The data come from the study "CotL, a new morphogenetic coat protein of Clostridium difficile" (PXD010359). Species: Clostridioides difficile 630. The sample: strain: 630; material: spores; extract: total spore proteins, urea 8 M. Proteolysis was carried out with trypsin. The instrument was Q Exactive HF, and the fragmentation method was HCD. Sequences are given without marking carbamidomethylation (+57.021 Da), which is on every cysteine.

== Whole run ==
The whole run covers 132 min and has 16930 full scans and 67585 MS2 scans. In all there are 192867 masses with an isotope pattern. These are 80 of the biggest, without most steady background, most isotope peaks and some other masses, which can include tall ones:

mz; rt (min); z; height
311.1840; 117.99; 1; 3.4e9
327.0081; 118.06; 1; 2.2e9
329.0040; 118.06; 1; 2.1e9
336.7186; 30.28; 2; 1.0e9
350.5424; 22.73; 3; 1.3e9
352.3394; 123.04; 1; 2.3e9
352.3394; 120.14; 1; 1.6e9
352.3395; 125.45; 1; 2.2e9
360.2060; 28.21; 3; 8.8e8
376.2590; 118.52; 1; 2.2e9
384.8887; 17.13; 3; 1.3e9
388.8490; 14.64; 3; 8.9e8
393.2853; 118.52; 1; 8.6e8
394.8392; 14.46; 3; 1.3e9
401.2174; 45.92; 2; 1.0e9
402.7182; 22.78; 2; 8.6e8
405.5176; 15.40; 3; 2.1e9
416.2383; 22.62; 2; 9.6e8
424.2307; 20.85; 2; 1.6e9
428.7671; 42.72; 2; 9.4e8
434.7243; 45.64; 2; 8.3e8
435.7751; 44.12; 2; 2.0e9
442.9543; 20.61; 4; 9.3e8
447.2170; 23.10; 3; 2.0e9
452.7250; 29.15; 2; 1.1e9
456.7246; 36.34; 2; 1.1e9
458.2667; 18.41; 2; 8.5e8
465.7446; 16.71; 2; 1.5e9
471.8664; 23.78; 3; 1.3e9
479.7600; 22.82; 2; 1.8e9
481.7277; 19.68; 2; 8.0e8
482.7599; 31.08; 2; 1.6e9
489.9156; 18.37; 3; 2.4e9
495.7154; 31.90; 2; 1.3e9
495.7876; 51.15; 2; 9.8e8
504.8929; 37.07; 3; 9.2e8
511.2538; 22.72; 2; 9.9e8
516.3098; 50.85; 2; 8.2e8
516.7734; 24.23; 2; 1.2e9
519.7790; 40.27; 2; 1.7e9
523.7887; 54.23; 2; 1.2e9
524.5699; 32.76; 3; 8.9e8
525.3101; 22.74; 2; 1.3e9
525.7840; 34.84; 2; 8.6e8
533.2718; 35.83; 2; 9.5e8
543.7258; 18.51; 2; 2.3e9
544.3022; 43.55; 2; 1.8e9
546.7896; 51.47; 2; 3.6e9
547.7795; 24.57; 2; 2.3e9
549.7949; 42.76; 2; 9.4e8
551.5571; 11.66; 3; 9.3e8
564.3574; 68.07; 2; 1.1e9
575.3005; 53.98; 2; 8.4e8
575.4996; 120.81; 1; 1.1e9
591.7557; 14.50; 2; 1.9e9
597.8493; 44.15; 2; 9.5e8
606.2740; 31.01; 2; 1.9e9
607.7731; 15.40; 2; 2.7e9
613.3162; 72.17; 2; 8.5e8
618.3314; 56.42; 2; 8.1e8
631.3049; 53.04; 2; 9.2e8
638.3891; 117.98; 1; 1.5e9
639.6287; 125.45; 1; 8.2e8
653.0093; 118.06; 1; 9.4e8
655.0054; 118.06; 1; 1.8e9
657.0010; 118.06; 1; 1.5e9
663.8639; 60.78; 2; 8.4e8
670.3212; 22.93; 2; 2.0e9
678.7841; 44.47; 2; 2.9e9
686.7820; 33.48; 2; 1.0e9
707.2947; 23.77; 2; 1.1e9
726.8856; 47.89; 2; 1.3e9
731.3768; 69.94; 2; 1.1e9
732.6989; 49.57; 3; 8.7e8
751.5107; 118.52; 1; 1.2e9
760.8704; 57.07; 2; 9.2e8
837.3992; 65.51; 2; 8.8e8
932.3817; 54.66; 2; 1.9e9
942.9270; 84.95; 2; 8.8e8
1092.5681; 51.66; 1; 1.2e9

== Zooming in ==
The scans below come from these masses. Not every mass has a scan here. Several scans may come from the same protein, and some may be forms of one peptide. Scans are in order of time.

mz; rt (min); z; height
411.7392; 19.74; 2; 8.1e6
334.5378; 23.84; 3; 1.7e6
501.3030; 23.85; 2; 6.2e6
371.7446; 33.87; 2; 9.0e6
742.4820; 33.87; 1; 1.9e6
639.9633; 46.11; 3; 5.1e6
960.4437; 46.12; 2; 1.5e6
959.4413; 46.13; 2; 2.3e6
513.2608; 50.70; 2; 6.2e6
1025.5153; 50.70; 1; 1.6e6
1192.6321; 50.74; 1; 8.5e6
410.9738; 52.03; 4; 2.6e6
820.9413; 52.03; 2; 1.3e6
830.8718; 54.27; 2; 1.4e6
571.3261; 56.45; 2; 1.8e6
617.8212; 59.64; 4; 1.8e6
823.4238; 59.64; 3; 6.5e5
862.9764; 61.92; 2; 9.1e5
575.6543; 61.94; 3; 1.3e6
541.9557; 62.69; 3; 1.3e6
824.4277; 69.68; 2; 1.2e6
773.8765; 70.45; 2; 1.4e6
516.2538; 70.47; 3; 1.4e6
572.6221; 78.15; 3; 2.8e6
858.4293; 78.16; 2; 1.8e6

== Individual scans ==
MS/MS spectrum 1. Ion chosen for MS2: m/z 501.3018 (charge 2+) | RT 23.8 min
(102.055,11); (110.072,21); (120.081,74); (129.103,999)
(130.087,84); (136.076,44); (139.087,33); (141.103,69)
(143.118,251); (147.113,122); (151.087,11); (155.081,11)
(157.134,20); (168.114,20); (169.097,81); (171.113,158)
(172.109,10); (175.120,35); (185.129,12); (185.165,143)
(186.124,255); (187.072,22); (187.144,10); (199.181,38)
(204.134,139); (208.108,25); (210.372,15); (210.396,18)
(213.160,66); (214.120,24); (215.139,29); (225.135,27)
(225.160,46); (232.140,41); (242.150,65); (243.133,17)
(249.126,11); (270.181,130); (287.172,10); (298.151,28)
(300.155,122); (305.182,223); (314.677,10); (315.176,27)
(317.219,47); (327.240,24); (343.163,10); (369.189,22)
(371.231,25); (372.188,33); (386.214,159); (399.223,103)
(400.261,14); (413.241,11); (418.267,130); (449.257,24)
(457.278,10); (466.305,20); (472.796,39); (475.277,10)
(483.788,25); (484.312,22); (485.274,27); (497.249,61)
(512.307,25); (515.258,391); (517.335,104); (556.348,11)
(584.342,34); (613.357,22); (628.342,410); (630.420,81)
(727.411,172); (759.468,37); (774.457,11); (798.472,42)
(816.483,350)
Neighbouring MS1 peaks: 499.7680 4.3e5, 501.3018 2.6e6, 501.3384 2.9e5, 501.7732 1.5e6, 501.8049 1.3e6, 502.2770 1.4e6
Best candidate: GKGEIVLTGK, 99%
Peaks accounted for:
y(1)	147.113
y(2)	204.134
y(3)	305.182
y(4)	418.267
y(5)	517.335
y(6)	630.420
y(7)	759.468
y(8)	816.483
y(9)++	472.796
b(2)	186.124
b(4)	372.188
b(5)	485.274
b(6)	584.342
b(8)	798.472
y(1)-H2O	129.103
y(1)-NH3	130.087
y(3)-H2O	287.172
y(7)-H2O++	371.231
b(2)-H2O	168.114
b(2)-NH3	169.097
b(3)-H2O	225.135
a(5)	457.278
a(6)	556.348
GEI internal	300.155
GEIV internal	399.223
immonium E	102.055

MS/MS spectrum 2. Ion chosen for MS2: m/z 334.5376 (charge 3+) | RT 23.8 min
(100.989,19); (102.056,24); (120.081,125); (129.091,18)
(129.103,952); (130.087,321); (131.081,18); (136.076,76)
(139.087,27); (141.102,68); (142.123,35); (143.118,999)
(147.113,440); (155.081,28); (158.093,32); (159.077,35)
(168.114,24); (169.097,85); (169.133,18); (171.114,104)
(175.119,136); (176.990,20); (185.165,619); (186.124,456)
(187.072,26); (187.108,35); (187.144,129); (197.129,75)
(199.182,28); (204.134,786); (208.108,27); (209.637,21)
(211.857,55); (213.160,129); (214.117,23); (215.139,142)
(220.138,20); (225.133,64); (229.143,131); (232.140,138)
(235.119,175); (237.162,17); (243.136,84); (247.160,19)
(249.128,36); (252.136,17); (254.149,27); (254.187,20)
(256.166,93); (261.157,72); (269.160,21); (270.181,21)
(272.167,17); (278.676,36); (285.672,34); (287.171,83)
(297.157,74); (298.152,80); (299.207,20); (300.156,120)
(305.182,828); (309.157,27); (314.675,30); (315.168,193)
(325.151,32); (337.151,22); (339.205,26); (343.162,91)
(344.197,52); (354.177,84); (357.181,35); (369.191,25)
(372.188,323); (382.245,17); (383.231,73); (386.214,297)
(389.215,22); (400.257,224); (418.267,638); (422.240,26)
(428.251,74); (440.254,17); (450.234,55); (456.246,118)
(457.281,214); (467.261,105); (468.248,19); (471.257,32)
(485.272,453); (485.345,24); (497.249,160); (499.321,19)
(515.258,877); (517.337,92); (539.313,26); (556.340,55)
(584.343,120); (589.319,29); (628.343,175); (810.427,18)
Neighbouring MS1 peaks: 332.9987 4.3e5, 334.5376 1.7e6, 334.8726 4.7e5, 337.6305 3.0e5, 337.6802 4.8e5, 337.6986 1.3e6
Same neutral mass as scan 1, in a different charge state and at about the same time. Recurring here: that scan's b(4), b(5), b(6), y(1), y(2), y(3), y(4) and y(5).
Best candidate: GKGEIVLTGK, 98%
Peaks accounted for:
y(1)	147.113
y(2)	204.134
y(3)	305.182
y(4)	418.267
y(4)++	209.637
y(5)	517.337
b(2)	186.124
b(4)	372.188
b(5)	485.272
b(6)	584.343
b(9)++	428.251
y(1)-H2O	129.103
y(1)-NH3	130.087
y(2)-NH3	187.108
y(3)-H2O	287.171
y(4)-H2O	400.257
y(5)-H2O	499.321
b(2)-H2O	168.114
b(2)-NH3	169.097
b(3)-H2O	225.133
b(4)-H2O	354.177
b(5)-H2O	467.261
b(5)-NH3	468.248
a(5)	457.281
TG-CO internal	131.081
TG internal	159.077
IV-CO internal	185.165
GE internal	187.072
LT-CO internal	187.144
LT-H2O internal	197.129
IV internal	213.160
LT internal	215.139
EI internal	243.136
KGE-H2O internal	297.157
GEI internal	300.156
KGE internal	315.168
immonium E	102.056

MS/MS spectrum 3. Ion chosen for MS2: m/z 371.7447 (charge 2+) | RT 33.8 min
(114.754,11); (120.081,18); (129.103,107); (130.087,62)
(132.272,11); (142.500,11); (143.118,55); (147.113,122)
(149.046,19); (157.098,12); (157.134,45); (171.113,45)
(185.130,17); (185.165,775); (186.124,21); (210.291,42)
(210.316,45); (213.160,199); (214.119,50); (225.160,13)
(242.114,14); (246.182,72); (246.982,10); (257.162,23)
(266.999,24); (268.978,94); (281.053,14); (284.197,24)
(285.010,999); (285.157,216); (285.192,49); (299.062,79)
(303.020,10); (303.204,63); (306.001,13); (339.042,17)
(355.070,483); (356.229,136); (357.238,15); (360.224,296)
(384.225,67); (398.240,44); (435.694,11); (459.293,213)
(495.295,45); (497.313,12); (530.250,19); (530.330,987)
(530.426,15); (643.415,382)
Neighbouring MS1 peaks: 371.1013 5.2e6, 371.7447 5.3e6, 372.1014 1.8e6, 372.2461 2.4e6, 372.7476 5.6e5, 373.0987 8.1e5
Best candidate: VLAVGGVK, 99%
Peaks accounted for:
y(1)	147.113
y(2)	246.182
y(3)	303.204
y(4)	360.224
y(5)	459.293
y(6)	530.330
y(7)	643.415
b(2)	213.160
b(3)	284.197
b(6)	497.313
y(1)-H2O	129.103
y(1)-NH3	130.087
y(3)-H2O	285.192
a(2)	185.165
AV-CO internal	143.118
VG internal	157.098
LA-CO internal	157.134
AV internal	171.113
LA internal	185.130
VGG internal	214.119
AVGG internal	285.157

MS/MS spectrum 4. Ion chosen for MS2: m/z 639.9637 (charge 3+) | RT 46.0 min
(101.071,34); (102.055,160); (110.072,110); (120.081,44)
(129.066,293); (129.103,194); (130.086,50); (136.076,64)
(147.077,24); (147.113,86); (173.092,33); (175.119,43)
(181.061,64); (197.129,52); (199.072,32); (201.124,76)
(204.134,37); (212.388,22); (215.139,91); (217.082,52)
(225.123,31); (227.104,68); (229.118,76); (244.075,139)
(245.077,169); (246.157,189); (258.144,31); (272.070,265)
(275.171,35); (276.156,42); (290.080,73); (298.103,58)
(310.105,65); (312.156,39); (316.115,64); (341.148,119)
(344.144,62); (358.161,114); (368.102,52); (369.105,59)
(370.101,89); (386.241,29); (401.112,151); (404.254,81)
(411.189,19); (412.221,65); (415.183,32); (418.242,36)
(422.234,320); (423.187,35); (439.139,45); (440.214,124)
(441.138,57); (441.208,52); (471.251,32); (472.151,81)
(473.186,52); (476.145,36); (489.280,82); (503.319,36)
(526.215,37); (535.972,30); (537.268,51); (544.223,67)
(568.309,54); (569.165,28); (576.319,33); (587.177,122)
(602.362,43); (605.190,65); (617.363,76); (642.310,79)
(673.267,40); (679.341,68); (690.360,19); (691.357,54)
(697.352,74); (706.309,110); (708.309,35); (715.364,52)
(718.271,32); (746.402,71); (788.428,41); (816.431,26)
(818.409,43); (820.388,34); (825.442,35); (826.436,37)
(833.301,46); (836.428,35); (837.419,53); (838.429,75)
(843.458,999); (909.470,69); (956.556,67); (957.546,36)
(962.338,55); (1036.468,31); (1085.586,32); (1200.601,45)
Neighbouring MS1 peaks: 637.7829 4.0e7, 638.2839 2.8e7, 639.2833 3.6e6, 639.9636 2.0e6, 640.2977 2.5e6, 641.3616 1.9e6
Best candidate: ECEADLDEIPENVKEK, 99%
Peaks accounted for:
y(1)	147.113
y(2)	276.156
y(3)	404.254
y(4)	503.319
y(5)	617.363
y(6)	746.402
y(7)	843.458
y(7)++	422.234
y(8)	956.556
y(9)	1085.586
y(10)	1200.601
b(2)	290.080
b(5)	605.190
b(6)	718.271
b(7)	833.301
b(8)	962.338
y(1)-H2O	129.103
y(1)-NH3	130.086
y(2)-H2O	258.144
y(3)-H2O	386.241
y(7)-H2O	825.442
y(7)-NH3	826.436
b(2)-H2O	272.070
b(3)-H2O	401.112
b(4)-H2O	472.151
b(5)-H2O	587.177
a(1)	102.055
EAD-H2O internal	298.103
EAD internal	316.115
PEN internal	341.148
DLD internal	344.144
LDE internal	358.161
ADLD internal	415.183
PENV internal	440.214
DLDE internal	473.186
CEAD internal	476.145
PENVK internal	568.309
PENVKE internal	697.352

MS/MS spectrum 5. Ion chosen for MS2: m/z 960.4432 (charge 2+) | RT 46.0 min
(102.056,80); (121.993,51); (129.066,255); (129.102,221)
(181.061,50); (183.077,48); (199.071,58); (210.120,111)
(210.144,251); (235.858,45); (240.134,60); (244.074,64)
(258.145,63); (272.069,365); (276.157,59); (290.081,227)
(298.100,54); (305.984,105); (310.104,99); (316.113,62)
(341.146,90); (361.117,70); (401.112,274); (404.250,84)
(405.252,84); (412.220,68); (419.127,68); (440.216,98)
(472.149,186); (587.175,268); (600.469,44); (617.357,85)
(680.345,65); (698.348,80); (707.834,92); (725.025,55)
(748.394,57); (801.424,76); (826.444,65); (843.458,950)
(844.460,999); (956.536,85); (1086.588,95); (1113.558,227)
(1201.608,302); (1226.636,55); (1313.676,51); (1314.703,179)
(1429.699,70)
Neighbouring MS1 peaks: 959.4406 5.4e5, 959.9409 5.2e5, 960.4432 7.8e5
Best candidate: ECEADLDEIPENVKEK at M+2, 99%
Peaks accounted for:
y(2)	276.157
y(3)	404.250
y(5)	617.357
y(7)	843.458
y(8)	956.536
y(11)	1313.676
b(2)	290.081
b(3)	419.127
y(1)-H2O	129.102
y(2)-H2O	258.145
y(7)-NH3	826.444
b(2)-H2O	272.069
b(3)-H2O	401.112
b(4)-H2O	472.149
b(5)-H2O	587.175
a(1)	102.056
EAD internal	316.113
PEN internal	341.146
CEA internal	361.117
PENV internal	440.216
y(7) 13C	844.460

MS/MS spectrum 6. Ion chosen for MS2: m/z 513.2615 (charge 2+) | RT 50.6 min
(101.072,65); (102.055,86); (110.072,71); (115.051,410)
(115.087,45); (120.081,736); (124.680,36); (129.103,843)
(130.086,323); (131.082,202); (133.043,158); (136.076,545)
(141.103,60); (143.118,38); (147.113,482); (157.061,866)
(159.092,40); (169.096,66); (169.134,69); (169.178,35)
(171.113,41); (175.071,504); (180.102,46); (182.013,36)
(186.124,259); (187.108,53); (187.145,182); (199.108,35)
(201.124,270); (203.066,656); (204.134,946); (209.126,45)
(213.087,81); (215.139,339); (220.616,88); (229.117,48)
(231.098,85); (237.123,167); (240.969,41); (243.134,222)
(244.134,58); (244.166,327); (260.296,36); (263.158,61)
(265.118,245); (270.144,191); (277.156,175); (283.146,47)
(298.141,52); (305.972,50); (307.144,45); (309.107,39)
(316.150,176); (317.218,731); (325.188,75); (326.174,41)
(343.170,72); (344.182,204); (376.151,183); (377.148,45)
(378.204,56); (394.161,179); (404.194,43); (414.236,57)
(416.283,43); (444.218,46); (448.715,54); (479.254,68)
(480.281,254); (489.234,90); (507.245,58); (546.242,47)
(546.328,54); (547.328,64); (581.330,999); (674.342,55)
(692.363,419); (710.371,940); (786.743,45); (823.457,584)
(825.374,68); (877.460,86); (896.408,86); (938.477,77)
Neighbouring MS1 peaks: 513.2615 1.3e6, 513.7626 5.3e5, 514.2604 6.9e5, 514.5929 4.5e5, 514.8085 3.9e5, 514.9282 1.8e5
Best candidate: SDLETYLGK, 99%
Peaks accounted for:
y(1)	147.113
y(2)	204.134
y(3)	317.218
y(4)	480.281
y(5)	581.330
y(6)	710.371
y(7)	823.457
y(8)	938.477
b(2)	203.066
b(3)	316.150
b(5)	546.242
y(1)-H2O	129.103
y(1)-NH3	130.086
y(2)-H2O	186.124
y(2)-NH3	187.108
y(6)-H2O	692.363
b(3)-H2O	298.141
a(2)	175.071
LG-CO internal	143.118
LG internal	171.113
DL-CO internal	201.124
ET-H2O internal	213.087
LE-CO internal	215.139
DL internal	229.117
ET internal	231.098
TY-CO internal	237.123
LE internal	243.134
TY internal	265.118
YL internal	277.156
LET-H2O internal	326.174
LET internal	344.182
ETY-H2O internal	376.151
TYL internal	378.204
ETY internal	394.161
LETY internal	507.245
immonium E	102.055
immonium Y	136.076

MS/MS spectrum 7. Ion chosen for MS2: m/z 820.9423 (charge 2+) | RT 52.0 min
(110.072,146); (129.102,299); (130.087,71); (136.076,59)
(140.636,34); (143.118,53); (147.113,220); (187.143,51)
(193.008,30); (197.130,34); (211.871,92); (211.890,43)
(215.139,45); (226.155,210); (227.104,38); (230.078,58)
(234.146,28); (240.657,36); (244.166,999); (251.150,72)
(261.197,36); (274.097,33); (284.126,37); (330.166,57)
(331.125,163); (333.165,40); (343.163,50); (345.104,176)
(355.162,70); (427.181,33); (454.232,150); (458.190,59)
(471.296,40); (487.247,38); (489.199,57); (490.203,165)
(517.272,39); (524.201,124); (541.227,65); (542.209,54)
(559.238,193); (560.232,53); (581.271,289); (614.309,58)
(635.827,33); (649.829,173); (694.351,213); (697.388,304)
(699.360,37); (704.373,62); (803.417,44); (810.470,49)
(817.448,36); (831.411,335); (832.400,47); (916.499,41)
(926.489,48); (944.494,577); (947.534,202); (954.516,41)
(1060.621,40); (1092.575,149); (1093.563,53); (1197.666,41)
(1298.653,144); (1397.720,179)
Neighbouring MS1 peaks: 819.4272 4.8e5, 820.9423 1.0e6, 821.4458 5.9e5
Best candidate: TNDIHIHIPEGAVPK, 99%
Peaks accounted for:
y(1)	147.113
y(2)	244.166
y(5)	471.296
y(7)	697.388
y(8)	810.470
y(9)	947.534
y(10)	1060.621
y(11)	1197.666
b(3)	331.125
b(5)	581.271
b(6)	694.351
b(7)	831.411
b(8)	944.494
b(11)++	614.309
b(12)	1298.653
b(12)++	649.829
b(13)	1397.720
b(13)++	699.360
y(1)-H2O	129.102
y(1)-NH3	130.087
y(2)-H2O	226.155
b(4)-NH3	427.181
b(8)-H2O	926.489
a(7)	803.417
a(8)	916.499
VP internal	197.130
PE internal	227.104
ND internal	230.078
IH internal	251.150
PEG internal	284.126
NDI internal	343.163
PEGA internal	355.162
PEGAV internal	454.232
immonium H	110.072

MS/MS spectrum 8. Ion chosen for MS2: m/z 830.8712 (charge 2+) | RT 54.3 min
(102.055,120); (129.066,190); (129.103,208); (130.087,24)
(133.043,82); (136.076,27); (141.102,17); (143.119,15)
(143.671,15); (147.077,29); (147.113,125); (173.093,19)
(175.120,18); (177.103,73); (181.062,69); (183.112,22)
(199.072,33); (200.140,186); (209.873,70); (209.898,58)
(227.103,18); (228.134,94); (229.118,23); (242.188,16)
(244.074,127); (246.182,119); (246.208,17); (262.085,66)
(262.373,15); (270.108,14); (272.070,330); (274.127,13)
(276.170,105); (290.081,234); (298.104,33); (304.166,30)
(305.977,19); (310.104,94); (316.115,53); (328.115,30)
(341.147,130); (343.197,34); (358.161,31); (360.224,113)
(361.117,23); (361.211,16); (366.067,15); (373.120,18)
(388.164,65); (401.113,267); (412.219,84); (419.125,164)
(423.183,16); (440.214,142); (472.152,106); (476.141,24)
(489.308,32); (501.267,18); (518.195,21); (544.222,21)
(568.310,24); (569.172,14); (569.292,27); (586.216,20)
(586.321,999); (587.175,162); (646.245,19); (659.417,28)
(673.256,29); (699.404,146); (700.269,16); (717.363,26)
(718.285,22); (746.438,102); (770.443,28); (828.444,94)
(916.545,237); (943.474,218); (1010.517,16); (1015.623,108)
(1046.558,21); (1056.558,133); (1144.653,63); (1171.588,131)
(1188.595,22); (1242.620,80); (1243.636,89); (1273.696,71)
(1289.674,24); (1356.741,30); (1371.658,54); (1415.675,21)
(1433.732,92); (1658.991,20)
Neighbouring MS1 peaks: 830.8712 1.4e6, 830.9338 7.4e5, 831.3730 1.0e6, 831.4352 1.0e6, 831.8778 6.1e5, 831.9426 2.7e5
Against scan 4, this peptide measures about 257.14 Da lighter. Recurring here: scan 4's b(2) and y(1). Shifted by that mass: scan 4's y(4) to 246.182 (y(2) here), y(5) to 360.224 (y(3) here), y(7) to 586.321 (y(5) here), y(8) to 699.404 (y(6) here), y(9) to 828.444 (y(7) here).
Best candidate: ECEADLDEIPENVK, 99%
Peaks accounted for:
y(1)	147.113
y(2)	246.182
y(3)	360.224
y(5)	586.321
y(6)	699.404
y(7)	828.444
y(8)	943.474
y(9)	1056.558
y(10)	1171.588
y(11)	1242.620
y(12)	1371.658
b(2)	290.081
b(3)	419.125
y(1)-H2O	129.103
y(1)-NH3	130.087
y(3)-NH3	343.197
y(5)-H2O	568.310
y(5)-NH3	569.292
b(2)-H2O	272.070
b(3)-H2O	401.113
b(4)-H2O	472.152
b(5)-H2O	587.175
b(6)-H2O	700.269
a(1)	102.055
a(2)	262.085
PE internal	227.103
DL internal	229.118
EAD-H2O internal	298.104
EAD internal	316.115
PEN internal	341.147
LDE internal	358.161
CEA internal	361.117
PENV internal	440.214
immonium C(cam)	133.043

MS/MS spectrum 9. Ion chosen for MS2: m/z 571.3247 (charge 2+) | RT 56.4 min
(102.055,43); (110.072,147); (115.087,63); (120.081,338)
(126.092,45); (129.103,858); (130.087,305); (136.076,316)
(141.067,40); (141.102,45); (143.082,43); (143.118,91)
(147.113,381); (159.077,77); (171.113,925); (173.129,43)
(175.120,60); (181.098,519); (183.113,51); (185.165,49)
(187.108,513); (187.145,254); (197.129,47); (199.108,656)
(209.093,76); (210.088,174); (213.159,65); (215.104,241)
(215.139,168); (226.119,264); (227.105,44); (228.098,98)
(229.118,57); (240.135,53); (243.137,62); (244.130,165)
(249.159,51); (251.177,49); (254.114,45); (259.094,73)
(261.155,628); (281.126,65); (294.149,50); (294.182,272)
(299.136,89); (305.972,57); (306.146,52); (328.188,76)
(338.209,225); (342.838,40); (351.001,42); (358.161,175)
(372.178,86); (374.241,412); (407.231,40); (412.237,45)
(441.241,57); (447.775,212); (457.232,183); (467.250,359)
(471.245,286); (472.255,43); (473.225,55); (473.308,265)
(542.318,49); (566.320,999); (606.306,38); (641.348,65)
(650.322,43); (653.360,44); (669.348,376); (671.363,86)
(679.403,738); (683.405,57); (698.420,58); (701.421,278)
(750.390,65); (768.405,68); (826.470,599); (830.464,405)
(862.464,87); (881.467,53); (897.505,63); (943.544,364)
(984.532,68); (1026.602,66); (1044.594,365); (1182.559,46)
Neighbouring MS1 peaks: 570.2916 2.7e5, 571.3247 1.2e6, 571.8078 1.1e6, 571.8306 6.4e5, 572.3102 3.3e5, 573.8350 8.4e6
Best candidate: PTLEEVVINK, 99%
Peaks accounted for:
y(1)	147.113
y(2)	261.155
y(3)	374.241
y(4)	473.308
y(6)	701.421
y(7)	830.464
y(8)	943.544
y(9)	1044.594
b(2)	199.108
b(4)	441.241
b(6)	669.348
b(7)	768.405
y(1)-H2O	129.103
y(1)-NH3	130.087
y(2)-NH3	244.130
y(6)-H2O	683.405
b(2)-H2O	181.098
b(3)-H2O	294.182
a(2)	171.113
a(6)	641.348
VI-CO internal	185.165
TL-CO internal	187.145
TL-H2O internal	197.129
VI internal	213.159
TL internal	215.139
EV internal	229.118
EE internal	259.094
EVV internal	328.188
EEV internal	358.161
LEE internal	372.178
EEVV internal	457.232
LEEV internal	471.245
TLEE internal	473.225
immonium E	102.055

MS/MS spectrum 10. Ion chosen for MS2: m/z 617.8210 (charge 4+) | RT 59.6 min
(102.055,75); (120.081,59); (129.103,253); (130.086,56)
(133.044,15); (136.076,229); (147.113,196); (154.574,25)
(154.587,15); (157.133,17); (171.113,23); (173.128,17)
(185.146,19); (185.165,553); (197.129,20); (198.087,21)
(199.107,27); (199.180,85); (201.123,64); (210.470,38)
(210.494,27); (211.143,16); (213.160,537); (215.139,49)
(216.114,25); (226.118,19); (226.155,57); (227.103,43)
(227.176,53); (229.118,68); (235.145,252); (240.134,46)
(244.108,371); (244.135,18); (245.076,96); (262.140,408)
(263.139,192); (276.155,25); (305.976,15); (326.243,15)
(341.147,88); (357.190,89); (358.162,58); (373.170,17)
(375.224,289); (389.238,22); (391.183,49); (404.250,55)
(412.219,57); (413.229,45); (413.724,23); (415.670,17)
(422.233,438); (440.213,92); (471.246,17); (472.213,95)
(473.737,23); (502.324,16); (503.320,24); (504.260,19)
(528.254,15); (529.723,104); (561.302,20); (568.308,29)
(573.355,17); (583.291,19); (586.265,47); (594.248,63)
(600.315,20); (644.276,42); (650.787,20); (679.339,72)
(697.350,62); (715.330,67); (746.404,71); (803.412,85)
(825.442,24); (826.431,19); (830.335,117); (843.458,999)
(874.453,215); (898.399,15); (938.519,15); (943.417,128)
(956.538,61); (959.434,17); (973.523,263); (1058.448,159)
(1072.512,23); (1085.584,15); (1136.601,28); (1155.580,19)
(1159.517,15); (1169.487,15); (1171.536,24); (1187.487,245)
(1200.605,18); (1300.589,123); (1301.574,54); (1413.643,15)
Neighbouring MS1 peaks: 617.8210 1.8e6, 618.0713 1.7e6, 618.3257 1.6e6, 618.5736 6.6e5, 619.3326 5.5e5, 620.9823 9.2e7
Compared with scan 4, this peptide measures about 550.39 Da heavier. Recurring here: scan 4's y(3), y(4), y(6), y(7), y(7)++, y(8), y(9) and y(10). Shifted by that mass: scan 4's b(5) to 1155.580 (b(10) here).
Best candidate: VLIPKECEADLDEIPENVKEK, 99%
Peaks accounted for:
y(1)	147.113
y(2)	276.155
y(3)	404.250
y(4)	503.320
y(6)	746.404
y(7)	843.458
y(7)++	422.233
y(8)	956.538
y(9)	1085.584
y(10)	1200.605
y(16)++	959.434
b(2)	213.160
b(3)	326.243
b(10)	1155.580
y(1)-H2O	129.103
y(1)-NH3	130.086
y(7)-H2O	825.442
y(7)-NH3	826.431
y(7)-H2O++	413.229
y(7)-NH3++	413.724
y(8)-H2O	938.519
b(7)-NH3++	412.219
a(2)	185.165
PEN internal	341.147
LDE internal	358.162
PENV internal	440.213
LDEI internal	471.246
PENVK internal	568.308
PENVKE internal	697.350
immonium E	102.055
immonium C(cam)	133.044

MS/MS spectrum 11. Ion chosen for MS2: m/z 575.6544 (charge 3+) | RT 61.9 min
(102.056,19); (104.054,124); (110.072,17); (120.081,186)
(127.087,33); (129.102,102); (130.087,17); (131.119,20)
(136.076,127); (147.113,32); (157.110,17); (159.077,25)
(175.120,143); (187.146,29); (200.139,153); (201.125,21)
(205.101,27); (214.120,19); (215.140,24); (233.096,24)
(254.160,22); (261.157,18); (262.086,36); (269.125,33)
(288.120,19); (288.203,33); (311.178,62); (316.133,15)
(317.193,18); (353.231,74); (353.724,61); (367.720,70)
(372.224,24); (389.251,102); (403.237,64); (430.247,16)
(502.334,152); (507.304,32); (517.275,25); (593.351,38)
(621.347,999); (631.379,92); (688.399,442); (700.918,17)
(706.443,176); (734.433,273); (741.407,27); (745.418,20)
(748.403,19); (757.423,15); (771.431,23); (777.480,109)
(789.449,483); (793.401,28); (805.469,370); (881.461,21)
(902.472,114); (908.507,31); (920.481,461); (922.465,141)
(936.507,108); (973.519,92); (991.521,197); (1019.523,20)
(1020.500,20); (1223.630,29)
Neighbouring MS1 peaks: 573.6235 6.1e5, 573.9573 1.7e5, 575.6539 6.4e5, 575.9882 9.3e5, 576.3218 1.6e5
Best candidate: RPVPGNIAMTGEITLR, 99%
Peaks accounted for:
y(1)	175.120
y(2)	288.203
y(3)	389.251
y(4)	502.334
y(5)	631.379
y(6)	688.399
y(7)	789.449
y(8)	920.481
y(9)	991.521
b(2)	254.160
b(3)	353.231
b(5)	507.304
b(6)	621.347
b(6)++	311.178
b(7)	734.433
b(7)++	367.720
b(8)	805.469
b(8)++	403.237
b(9)	936.507
b(12)	1223.630
y(1)-H2O	157.110
y(3)-NH3	372.224
y(7)-H2O	771.431
y(8)-H2O	902.472
y(9)-H2O	973.519
a(6)	593.351
TG internal	159.077
IT-CO internal	187.146
MT-CO internal	205.101
IT internal	215.140
MT internal	233.096
PGN internal	269.125
TGE internal	288.120
immonium E	102.056
immonium M	104.054

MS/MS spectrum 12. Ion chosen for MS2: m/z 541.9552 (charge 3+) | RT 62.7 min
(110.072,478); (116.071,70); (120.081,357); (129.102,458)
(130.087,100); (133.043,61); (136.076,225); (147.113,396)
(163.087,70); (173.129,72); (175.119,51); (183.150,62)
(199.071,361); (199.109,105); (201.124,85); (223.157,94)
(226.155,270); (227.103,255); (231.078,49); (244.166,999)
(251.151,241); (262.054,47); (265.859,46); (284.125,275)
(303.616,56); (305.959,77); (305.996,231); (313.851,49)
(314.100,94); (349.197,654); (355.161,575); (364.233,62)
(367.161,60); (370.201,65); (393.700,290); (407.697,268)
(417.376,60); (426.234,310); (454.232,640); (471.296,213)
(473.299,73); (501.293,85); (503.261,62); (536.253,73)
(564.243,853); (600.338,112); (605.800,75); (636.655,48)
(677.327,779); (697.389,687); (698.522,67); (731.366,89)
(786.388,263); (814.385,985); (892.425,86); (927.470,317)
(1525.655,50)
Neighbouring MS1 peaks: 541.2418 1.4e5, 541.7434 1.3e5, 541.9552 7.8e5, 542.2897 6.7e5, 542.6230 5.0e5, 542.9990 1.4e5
Compared with scan 7, the neutral mass is about 17.03 Da lighter. Shared peaks include scan 7's y(1), y(2), y(5) and y(7). Moved by the same mass: that scan's b(3) to 314.100, b(5) to 564.243, b(6) to 677.327, b(7) to 814.385, b(8) to 927.470.
Best candidate: TN[Ammonia-loss]DIHIHIPEGAVPK, 75%; none of these, 25%
Peaks accounted for:
y(1)	147.113
y(2)	244.166
y(5)	471.296
y(6)	600.338
y(7)	697.389
y(7)++	349.197
b(2)	199.071
b(3)	314.100
b(5)	564.243
b(6)	677.327
b(7)	814.385
b(7)++	407.697
b(8)	927.470
b(11)++	605.800
y(1)-H2O	129.102
y(1)-NH3	130.087
y(2)-H2O	226.155
a(7)	786.388
PE-CO internal	199.109
IH-CO internal	223.157
PE internal	227.103
IH internal	251.151
PEG internal	284.125
PEGA internal	355.161
IHI internal	364.233
PEGAV internal	454.232
IHIH internal	501.293
immonium H	110.072

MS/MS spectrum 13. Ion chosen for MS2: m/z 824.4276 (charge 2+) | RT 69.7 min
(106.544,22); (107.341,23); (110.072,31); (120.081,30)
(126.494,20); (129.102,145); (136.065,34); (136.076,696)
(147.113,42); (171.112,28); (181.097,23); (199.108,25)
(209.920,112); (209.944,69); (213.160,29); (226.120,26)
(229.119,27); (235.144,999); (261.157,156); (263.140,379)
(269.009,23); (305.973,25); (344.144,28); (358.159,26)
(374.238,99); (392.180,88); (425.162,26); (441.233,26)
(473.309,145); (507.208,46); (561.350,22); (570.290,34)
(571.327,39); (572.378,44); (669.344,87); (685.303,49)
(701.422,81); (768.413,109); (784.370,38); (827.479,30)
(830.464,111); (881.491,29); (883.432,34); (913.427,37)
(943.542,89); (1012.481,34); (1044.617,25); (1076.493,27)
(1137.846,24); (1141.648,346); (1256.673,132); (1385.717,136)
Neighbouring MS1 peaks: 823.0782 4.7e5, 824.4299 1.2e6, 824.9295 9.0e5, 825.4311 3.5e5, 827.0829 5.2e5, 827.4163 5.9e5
Against scan 9, the neutral mass is about 506.21 Da heavier. Recurring here: that scan's y(1), y(2), y(3), y(4), y(6), y(7) and y(8).
Best candidate: YVEDPTLEEVVINK, 99%
Peaks accounted for:
y(1)	147.113
y(2)	261.157
y(3)	374.238
y(4)	473.309
y(5)	572.378
y(6)	701.422
y(7)	830.464
y(8)	943.542
y(10)	1141.648
y(10)++	571.327
y(11)	1256.673
y(12)	1385.717
b(2)	263.140
b(3)	392.180
b(4)	507.208
y(1)-H2O	129.102
a(2)	235.144
PT-CO internal	171.112
PT-H2O internal	181.097
PT internal	199.108
VI internal	213.160
VE internal	229.119
VED internal	344.144
EEV internal	358.159
PTLE internal	441.233
PTLEEV internal	669.344
immonium Y	136.076

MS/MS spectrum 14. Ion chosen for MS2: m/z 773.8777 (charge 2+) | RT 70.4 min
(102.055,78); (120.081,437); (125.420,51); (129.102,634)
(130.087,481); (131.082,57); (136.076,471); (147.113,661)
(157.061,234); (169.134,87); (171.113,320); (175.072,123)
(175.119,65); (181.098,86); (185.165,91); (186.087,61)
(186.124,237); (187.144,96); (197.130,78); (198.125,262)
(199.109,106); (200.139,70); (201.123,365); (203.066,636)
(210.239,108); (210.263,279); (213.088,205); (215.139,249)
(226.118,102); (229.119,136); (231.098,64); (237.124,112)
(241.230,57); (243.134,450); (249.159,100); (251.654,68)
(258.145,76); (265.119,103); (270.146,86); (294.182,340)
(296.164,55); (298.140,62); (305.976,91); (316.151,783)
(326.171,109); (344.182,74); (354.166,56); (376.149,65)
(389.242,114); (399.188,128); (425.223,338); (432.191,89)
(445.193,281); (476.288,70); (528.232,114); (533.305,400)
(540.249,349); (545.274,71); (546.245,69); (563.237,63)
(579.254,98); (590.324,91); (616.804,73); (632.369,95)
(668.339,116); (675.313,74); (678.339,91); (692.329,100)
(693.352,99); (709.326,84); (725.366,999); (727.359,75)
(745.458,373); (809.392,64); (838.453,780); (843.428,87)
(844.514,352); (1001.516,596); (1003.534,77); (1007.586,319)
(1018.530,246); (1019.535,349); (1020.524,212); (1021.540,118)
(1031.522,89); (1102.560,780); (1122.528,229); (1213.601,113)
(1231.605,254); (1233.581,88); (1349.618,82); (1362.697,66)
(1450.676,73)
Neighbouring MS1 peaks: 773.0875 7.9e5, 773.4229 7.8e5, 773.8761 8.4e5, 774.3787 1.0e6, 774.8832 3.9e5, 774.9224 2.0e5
Compared with scan 6, this peptide measures about 521.23 Da heavier. The peaks in common include scan 6's b(2), b(3), b(5) and y(1). Moved by the same mass: scan 6's y(2) to 725.366 (y(6) here), y(3) to 838.453 (y(7) here), y(4) to 1001.516 (y(8) here), y(5) to 1102.560 (y(9) here), y(6) to 1231.605 (y(10) here).
Best candidate: SDLETYLGKDMFK, 99%
Peaks accounted for:
y(1)	147.113
y(2)	294.182
y(3)	425.223
y(4)	540.249
y(5)	668.339
y(6)	725.366
y(7)	838.453
y(8)	1001.516
y(9)	1102.560
y(10)	1231.605
b(2)	203.066
b(3)	316.151
b(4)	445.193
b(5)	546.245
b(10)	1122.528
y(1)-H2O	129.102
y(1)-NH3	130.087
y(10)-H2O	1213.601
b(3)-H2O	298.140
b(5)-H2O	528.232
a(2)	175.072
LG internal	171.113
GK internal	186.124
DL-CO internal	201.123
ET-H2O internal	213.088
LE-CO internal	215.139
DL internal	229.119
ET internal	231.098
TY-CO internal	237.124
LE internal	243.134
TY internal	265.119
LET-H2O internal	326.171
LET internal	344.182
GKDM internal	432.191
immonium E	102.055
immonium F	120.081
immonium Y	136.076

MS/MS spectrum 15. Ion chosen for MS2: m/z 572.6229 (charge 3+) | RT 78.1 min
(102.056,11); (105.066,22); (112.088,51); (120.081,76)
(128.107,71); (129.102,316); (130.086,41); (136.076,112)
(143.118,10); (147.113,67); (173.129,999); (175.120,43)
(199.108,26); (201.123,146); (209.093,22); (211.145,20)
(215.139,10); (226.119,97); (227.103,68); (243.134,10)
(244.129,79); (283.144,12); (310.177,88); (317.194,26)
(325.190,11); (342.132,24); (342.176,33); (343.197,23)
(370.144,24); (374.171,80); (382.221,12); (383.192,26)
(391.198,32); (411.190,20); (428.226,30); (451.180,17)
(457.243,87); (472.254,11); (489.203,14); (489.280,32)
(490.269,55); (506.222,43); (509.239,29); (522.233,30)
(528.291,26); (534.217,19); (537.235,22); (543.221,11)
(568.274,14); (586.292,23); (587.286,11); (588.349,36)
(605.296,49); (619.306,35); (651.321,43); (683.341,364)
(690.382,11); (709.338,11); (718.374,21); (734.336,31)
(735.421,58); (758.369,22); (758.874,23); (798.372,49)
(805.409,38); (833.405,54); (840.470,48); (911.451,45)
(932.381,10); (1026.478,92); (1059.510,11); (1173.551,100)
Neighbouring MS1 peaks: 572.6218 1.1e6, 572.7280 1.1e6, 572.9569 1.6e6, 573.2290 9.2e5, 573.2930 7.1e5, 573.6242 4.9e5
Best candidate: SIVDKFDIDPEFYK, 99%
Peaks accounted for:
y(1)	147.113
y(2)	310.177
y(3)	457.243
y(4)	586.292
y(5)	683.341
y(5)++	342.176
y(6)	798.372
y(7)	911.451
y(8)	1026.478
y(9)	1173.551
y(9)++	587.286
y(10)++	651.321
y(12)++	758.369
b(2)	201.123
b(6)	690.382
b(7)	805.409
y(1)-H2O	129.102
y(1)-NH3	130.086
y(4)-H2O	568.274
a(2)	173.129
PE-CO internal	199.108
PE-H2O internal	209.093
PE internal	227.103
DK internal	244.129
DPE internal	342.132
VDK internal	343.197
PEF internal	374.171
DKF internal	391.198
VDKF internal	490.269
DKFD internal	506.222
PEFY internal	537.235
immonium E	102.056
immonium F	120.081
immonium Y	136.076
y(12)++ 13C	758.874

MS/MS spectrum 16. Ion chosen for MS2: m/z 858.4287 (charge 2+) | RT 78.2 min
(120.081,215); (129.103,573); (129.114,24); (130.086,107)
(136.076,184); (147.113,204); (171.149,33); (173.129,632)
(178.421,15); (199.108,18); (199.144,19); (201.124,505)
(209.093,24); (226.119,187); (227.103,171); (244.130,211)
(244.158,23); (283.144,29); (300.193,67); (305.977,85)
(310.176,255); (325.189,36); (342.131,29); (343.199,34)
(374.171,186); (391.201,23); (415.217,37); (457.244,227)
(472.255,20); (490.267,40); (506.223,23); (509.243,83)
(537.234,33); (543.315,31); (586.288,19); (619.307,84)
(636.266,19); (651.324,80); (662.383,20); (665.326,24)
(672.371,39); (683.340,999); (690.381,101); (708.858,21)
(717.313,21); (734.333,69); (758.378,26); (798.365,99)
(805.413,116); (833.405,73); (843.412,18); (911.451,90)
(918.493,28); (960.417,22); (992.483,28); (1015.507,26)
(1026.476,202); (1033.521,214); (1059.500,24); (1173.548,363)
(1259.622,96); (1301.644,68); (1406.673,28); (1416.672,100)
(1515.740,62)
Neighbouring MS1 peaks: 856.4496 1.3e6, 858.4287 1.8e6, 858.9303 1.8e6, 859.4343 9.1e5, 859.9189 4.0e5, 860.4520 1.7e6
The same neutral mass as scan 15, at another charge and at about the same time. Recurring here: that scan's y(4), y(5), y(6), y(7), y(8), y(9), y(10)++ and y(12)++.
Best candidate: SIVDKFDIDPEFYK, 99%
Peaks accounted for:
y(1)	147.113
y(2)	310.176
y(3)	457.244
y(4)	586.288
y(5)	683.340
y(6)	798.365
y(7)	911.451
y(8)	1026.476
y(9)	1173.548
y(10)	1301.644
y(10)++	651.324
y(11)	1416.672
y(12)	1515.740
y(12)++	758.378
b(2)	201.124
b(3)	300.193
b(4)	415.217
b(5)	543.315
b(6)	690.381
b(7)	805.413
b(8)	918.493
b(9)	1033.521
b(11)	1259.622
b(12)	1406.673
y(1)-H2O	129.103
y(1)-NH3	130.086
y(5)-H2O	665.326
b(6)-H2O	672.371
b(9)-H2O	1015.507
a(2)	173.129
a(6)	662.383
PE-CO internal	199.108
PE-H2O internal	209.093
PE internal	227.103
DK internal	244.130
DPE internal	342.131
VDK internal	343.199
PEF internal	374.171
DKF internal	391.201
VDKF internal	490.267
DKFD internal	506.223
PEFY internal	537.234
immonium F	120.081
immonium Y	136.076

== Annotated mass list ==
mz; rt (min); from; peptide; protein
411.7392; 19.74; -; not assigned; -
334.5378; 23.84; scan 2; GKGEIVLTGK; lon
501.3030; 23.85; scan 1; GKGEIVLTGK; lon
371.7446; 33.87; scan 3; VLAVGGVK; lon
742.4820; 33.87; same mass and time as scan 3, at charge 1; VLAVGGVK; lon
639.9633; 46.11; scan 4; ECEADLDEIPENVKEK; lon
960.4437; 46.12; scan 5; ECEADLDEIPENVKEK at M+2; lon
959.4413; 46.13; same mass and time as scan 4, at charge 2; ECEADLDEIPENVKEK; lon
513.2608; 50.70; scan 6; SDLETYLGK; lon
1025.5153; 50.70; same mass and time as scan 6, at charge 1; SDLETYLGK; lon
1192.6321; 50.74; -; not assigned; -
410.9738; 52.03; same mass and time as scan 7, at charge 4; TNDIHIHIPEGAVPK; lon
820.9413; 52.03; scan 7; TNDIHIHIPEGAVPK; lon
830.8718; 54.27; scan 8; ECEADLDEIPENVK; lon
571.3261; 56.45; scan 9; PTLEEVVINK; lon
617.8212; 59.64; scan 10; VLIPKECEADLDEIPENVKEK; lon
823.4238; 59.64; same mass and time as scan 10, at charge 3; VLIPKECEADLDEIPENVKEK; lon
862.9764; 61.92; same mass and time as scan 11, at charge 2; RPVPGNIAMTGEITLR; lon
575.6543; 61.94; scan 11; RPVPGNIAMTGEITLR; lon
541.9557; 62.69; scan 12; TN[Ammonia-loss]DIHIHIPEGAVPK (uncertain); lon, if the peptide is right
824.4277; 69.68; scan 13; YVEDPTLEEVVINK; lon
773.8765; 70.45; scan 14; SDLETYLGKDMFK; lon
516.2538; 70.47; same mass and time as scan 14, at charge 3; SDLETYLGKDMFK; lon
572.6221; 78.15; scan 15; SIVDKFDIDPEFYK; lon
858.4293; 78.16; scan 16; SIVDKFDIDPEFYK; lon

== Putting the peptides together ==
- Scans 1, 2, 3, 4, 5, 6, 7, 8, 9, 10, 11, 13, 14, 15 and 16: 12 peptides of Lon protease (lon, Q180E4). These scans cover residues 566-592, 627-636, 654-682, 702-717, 720-727 and 741-761 of its 787 residues. Scan 12 may belong here too.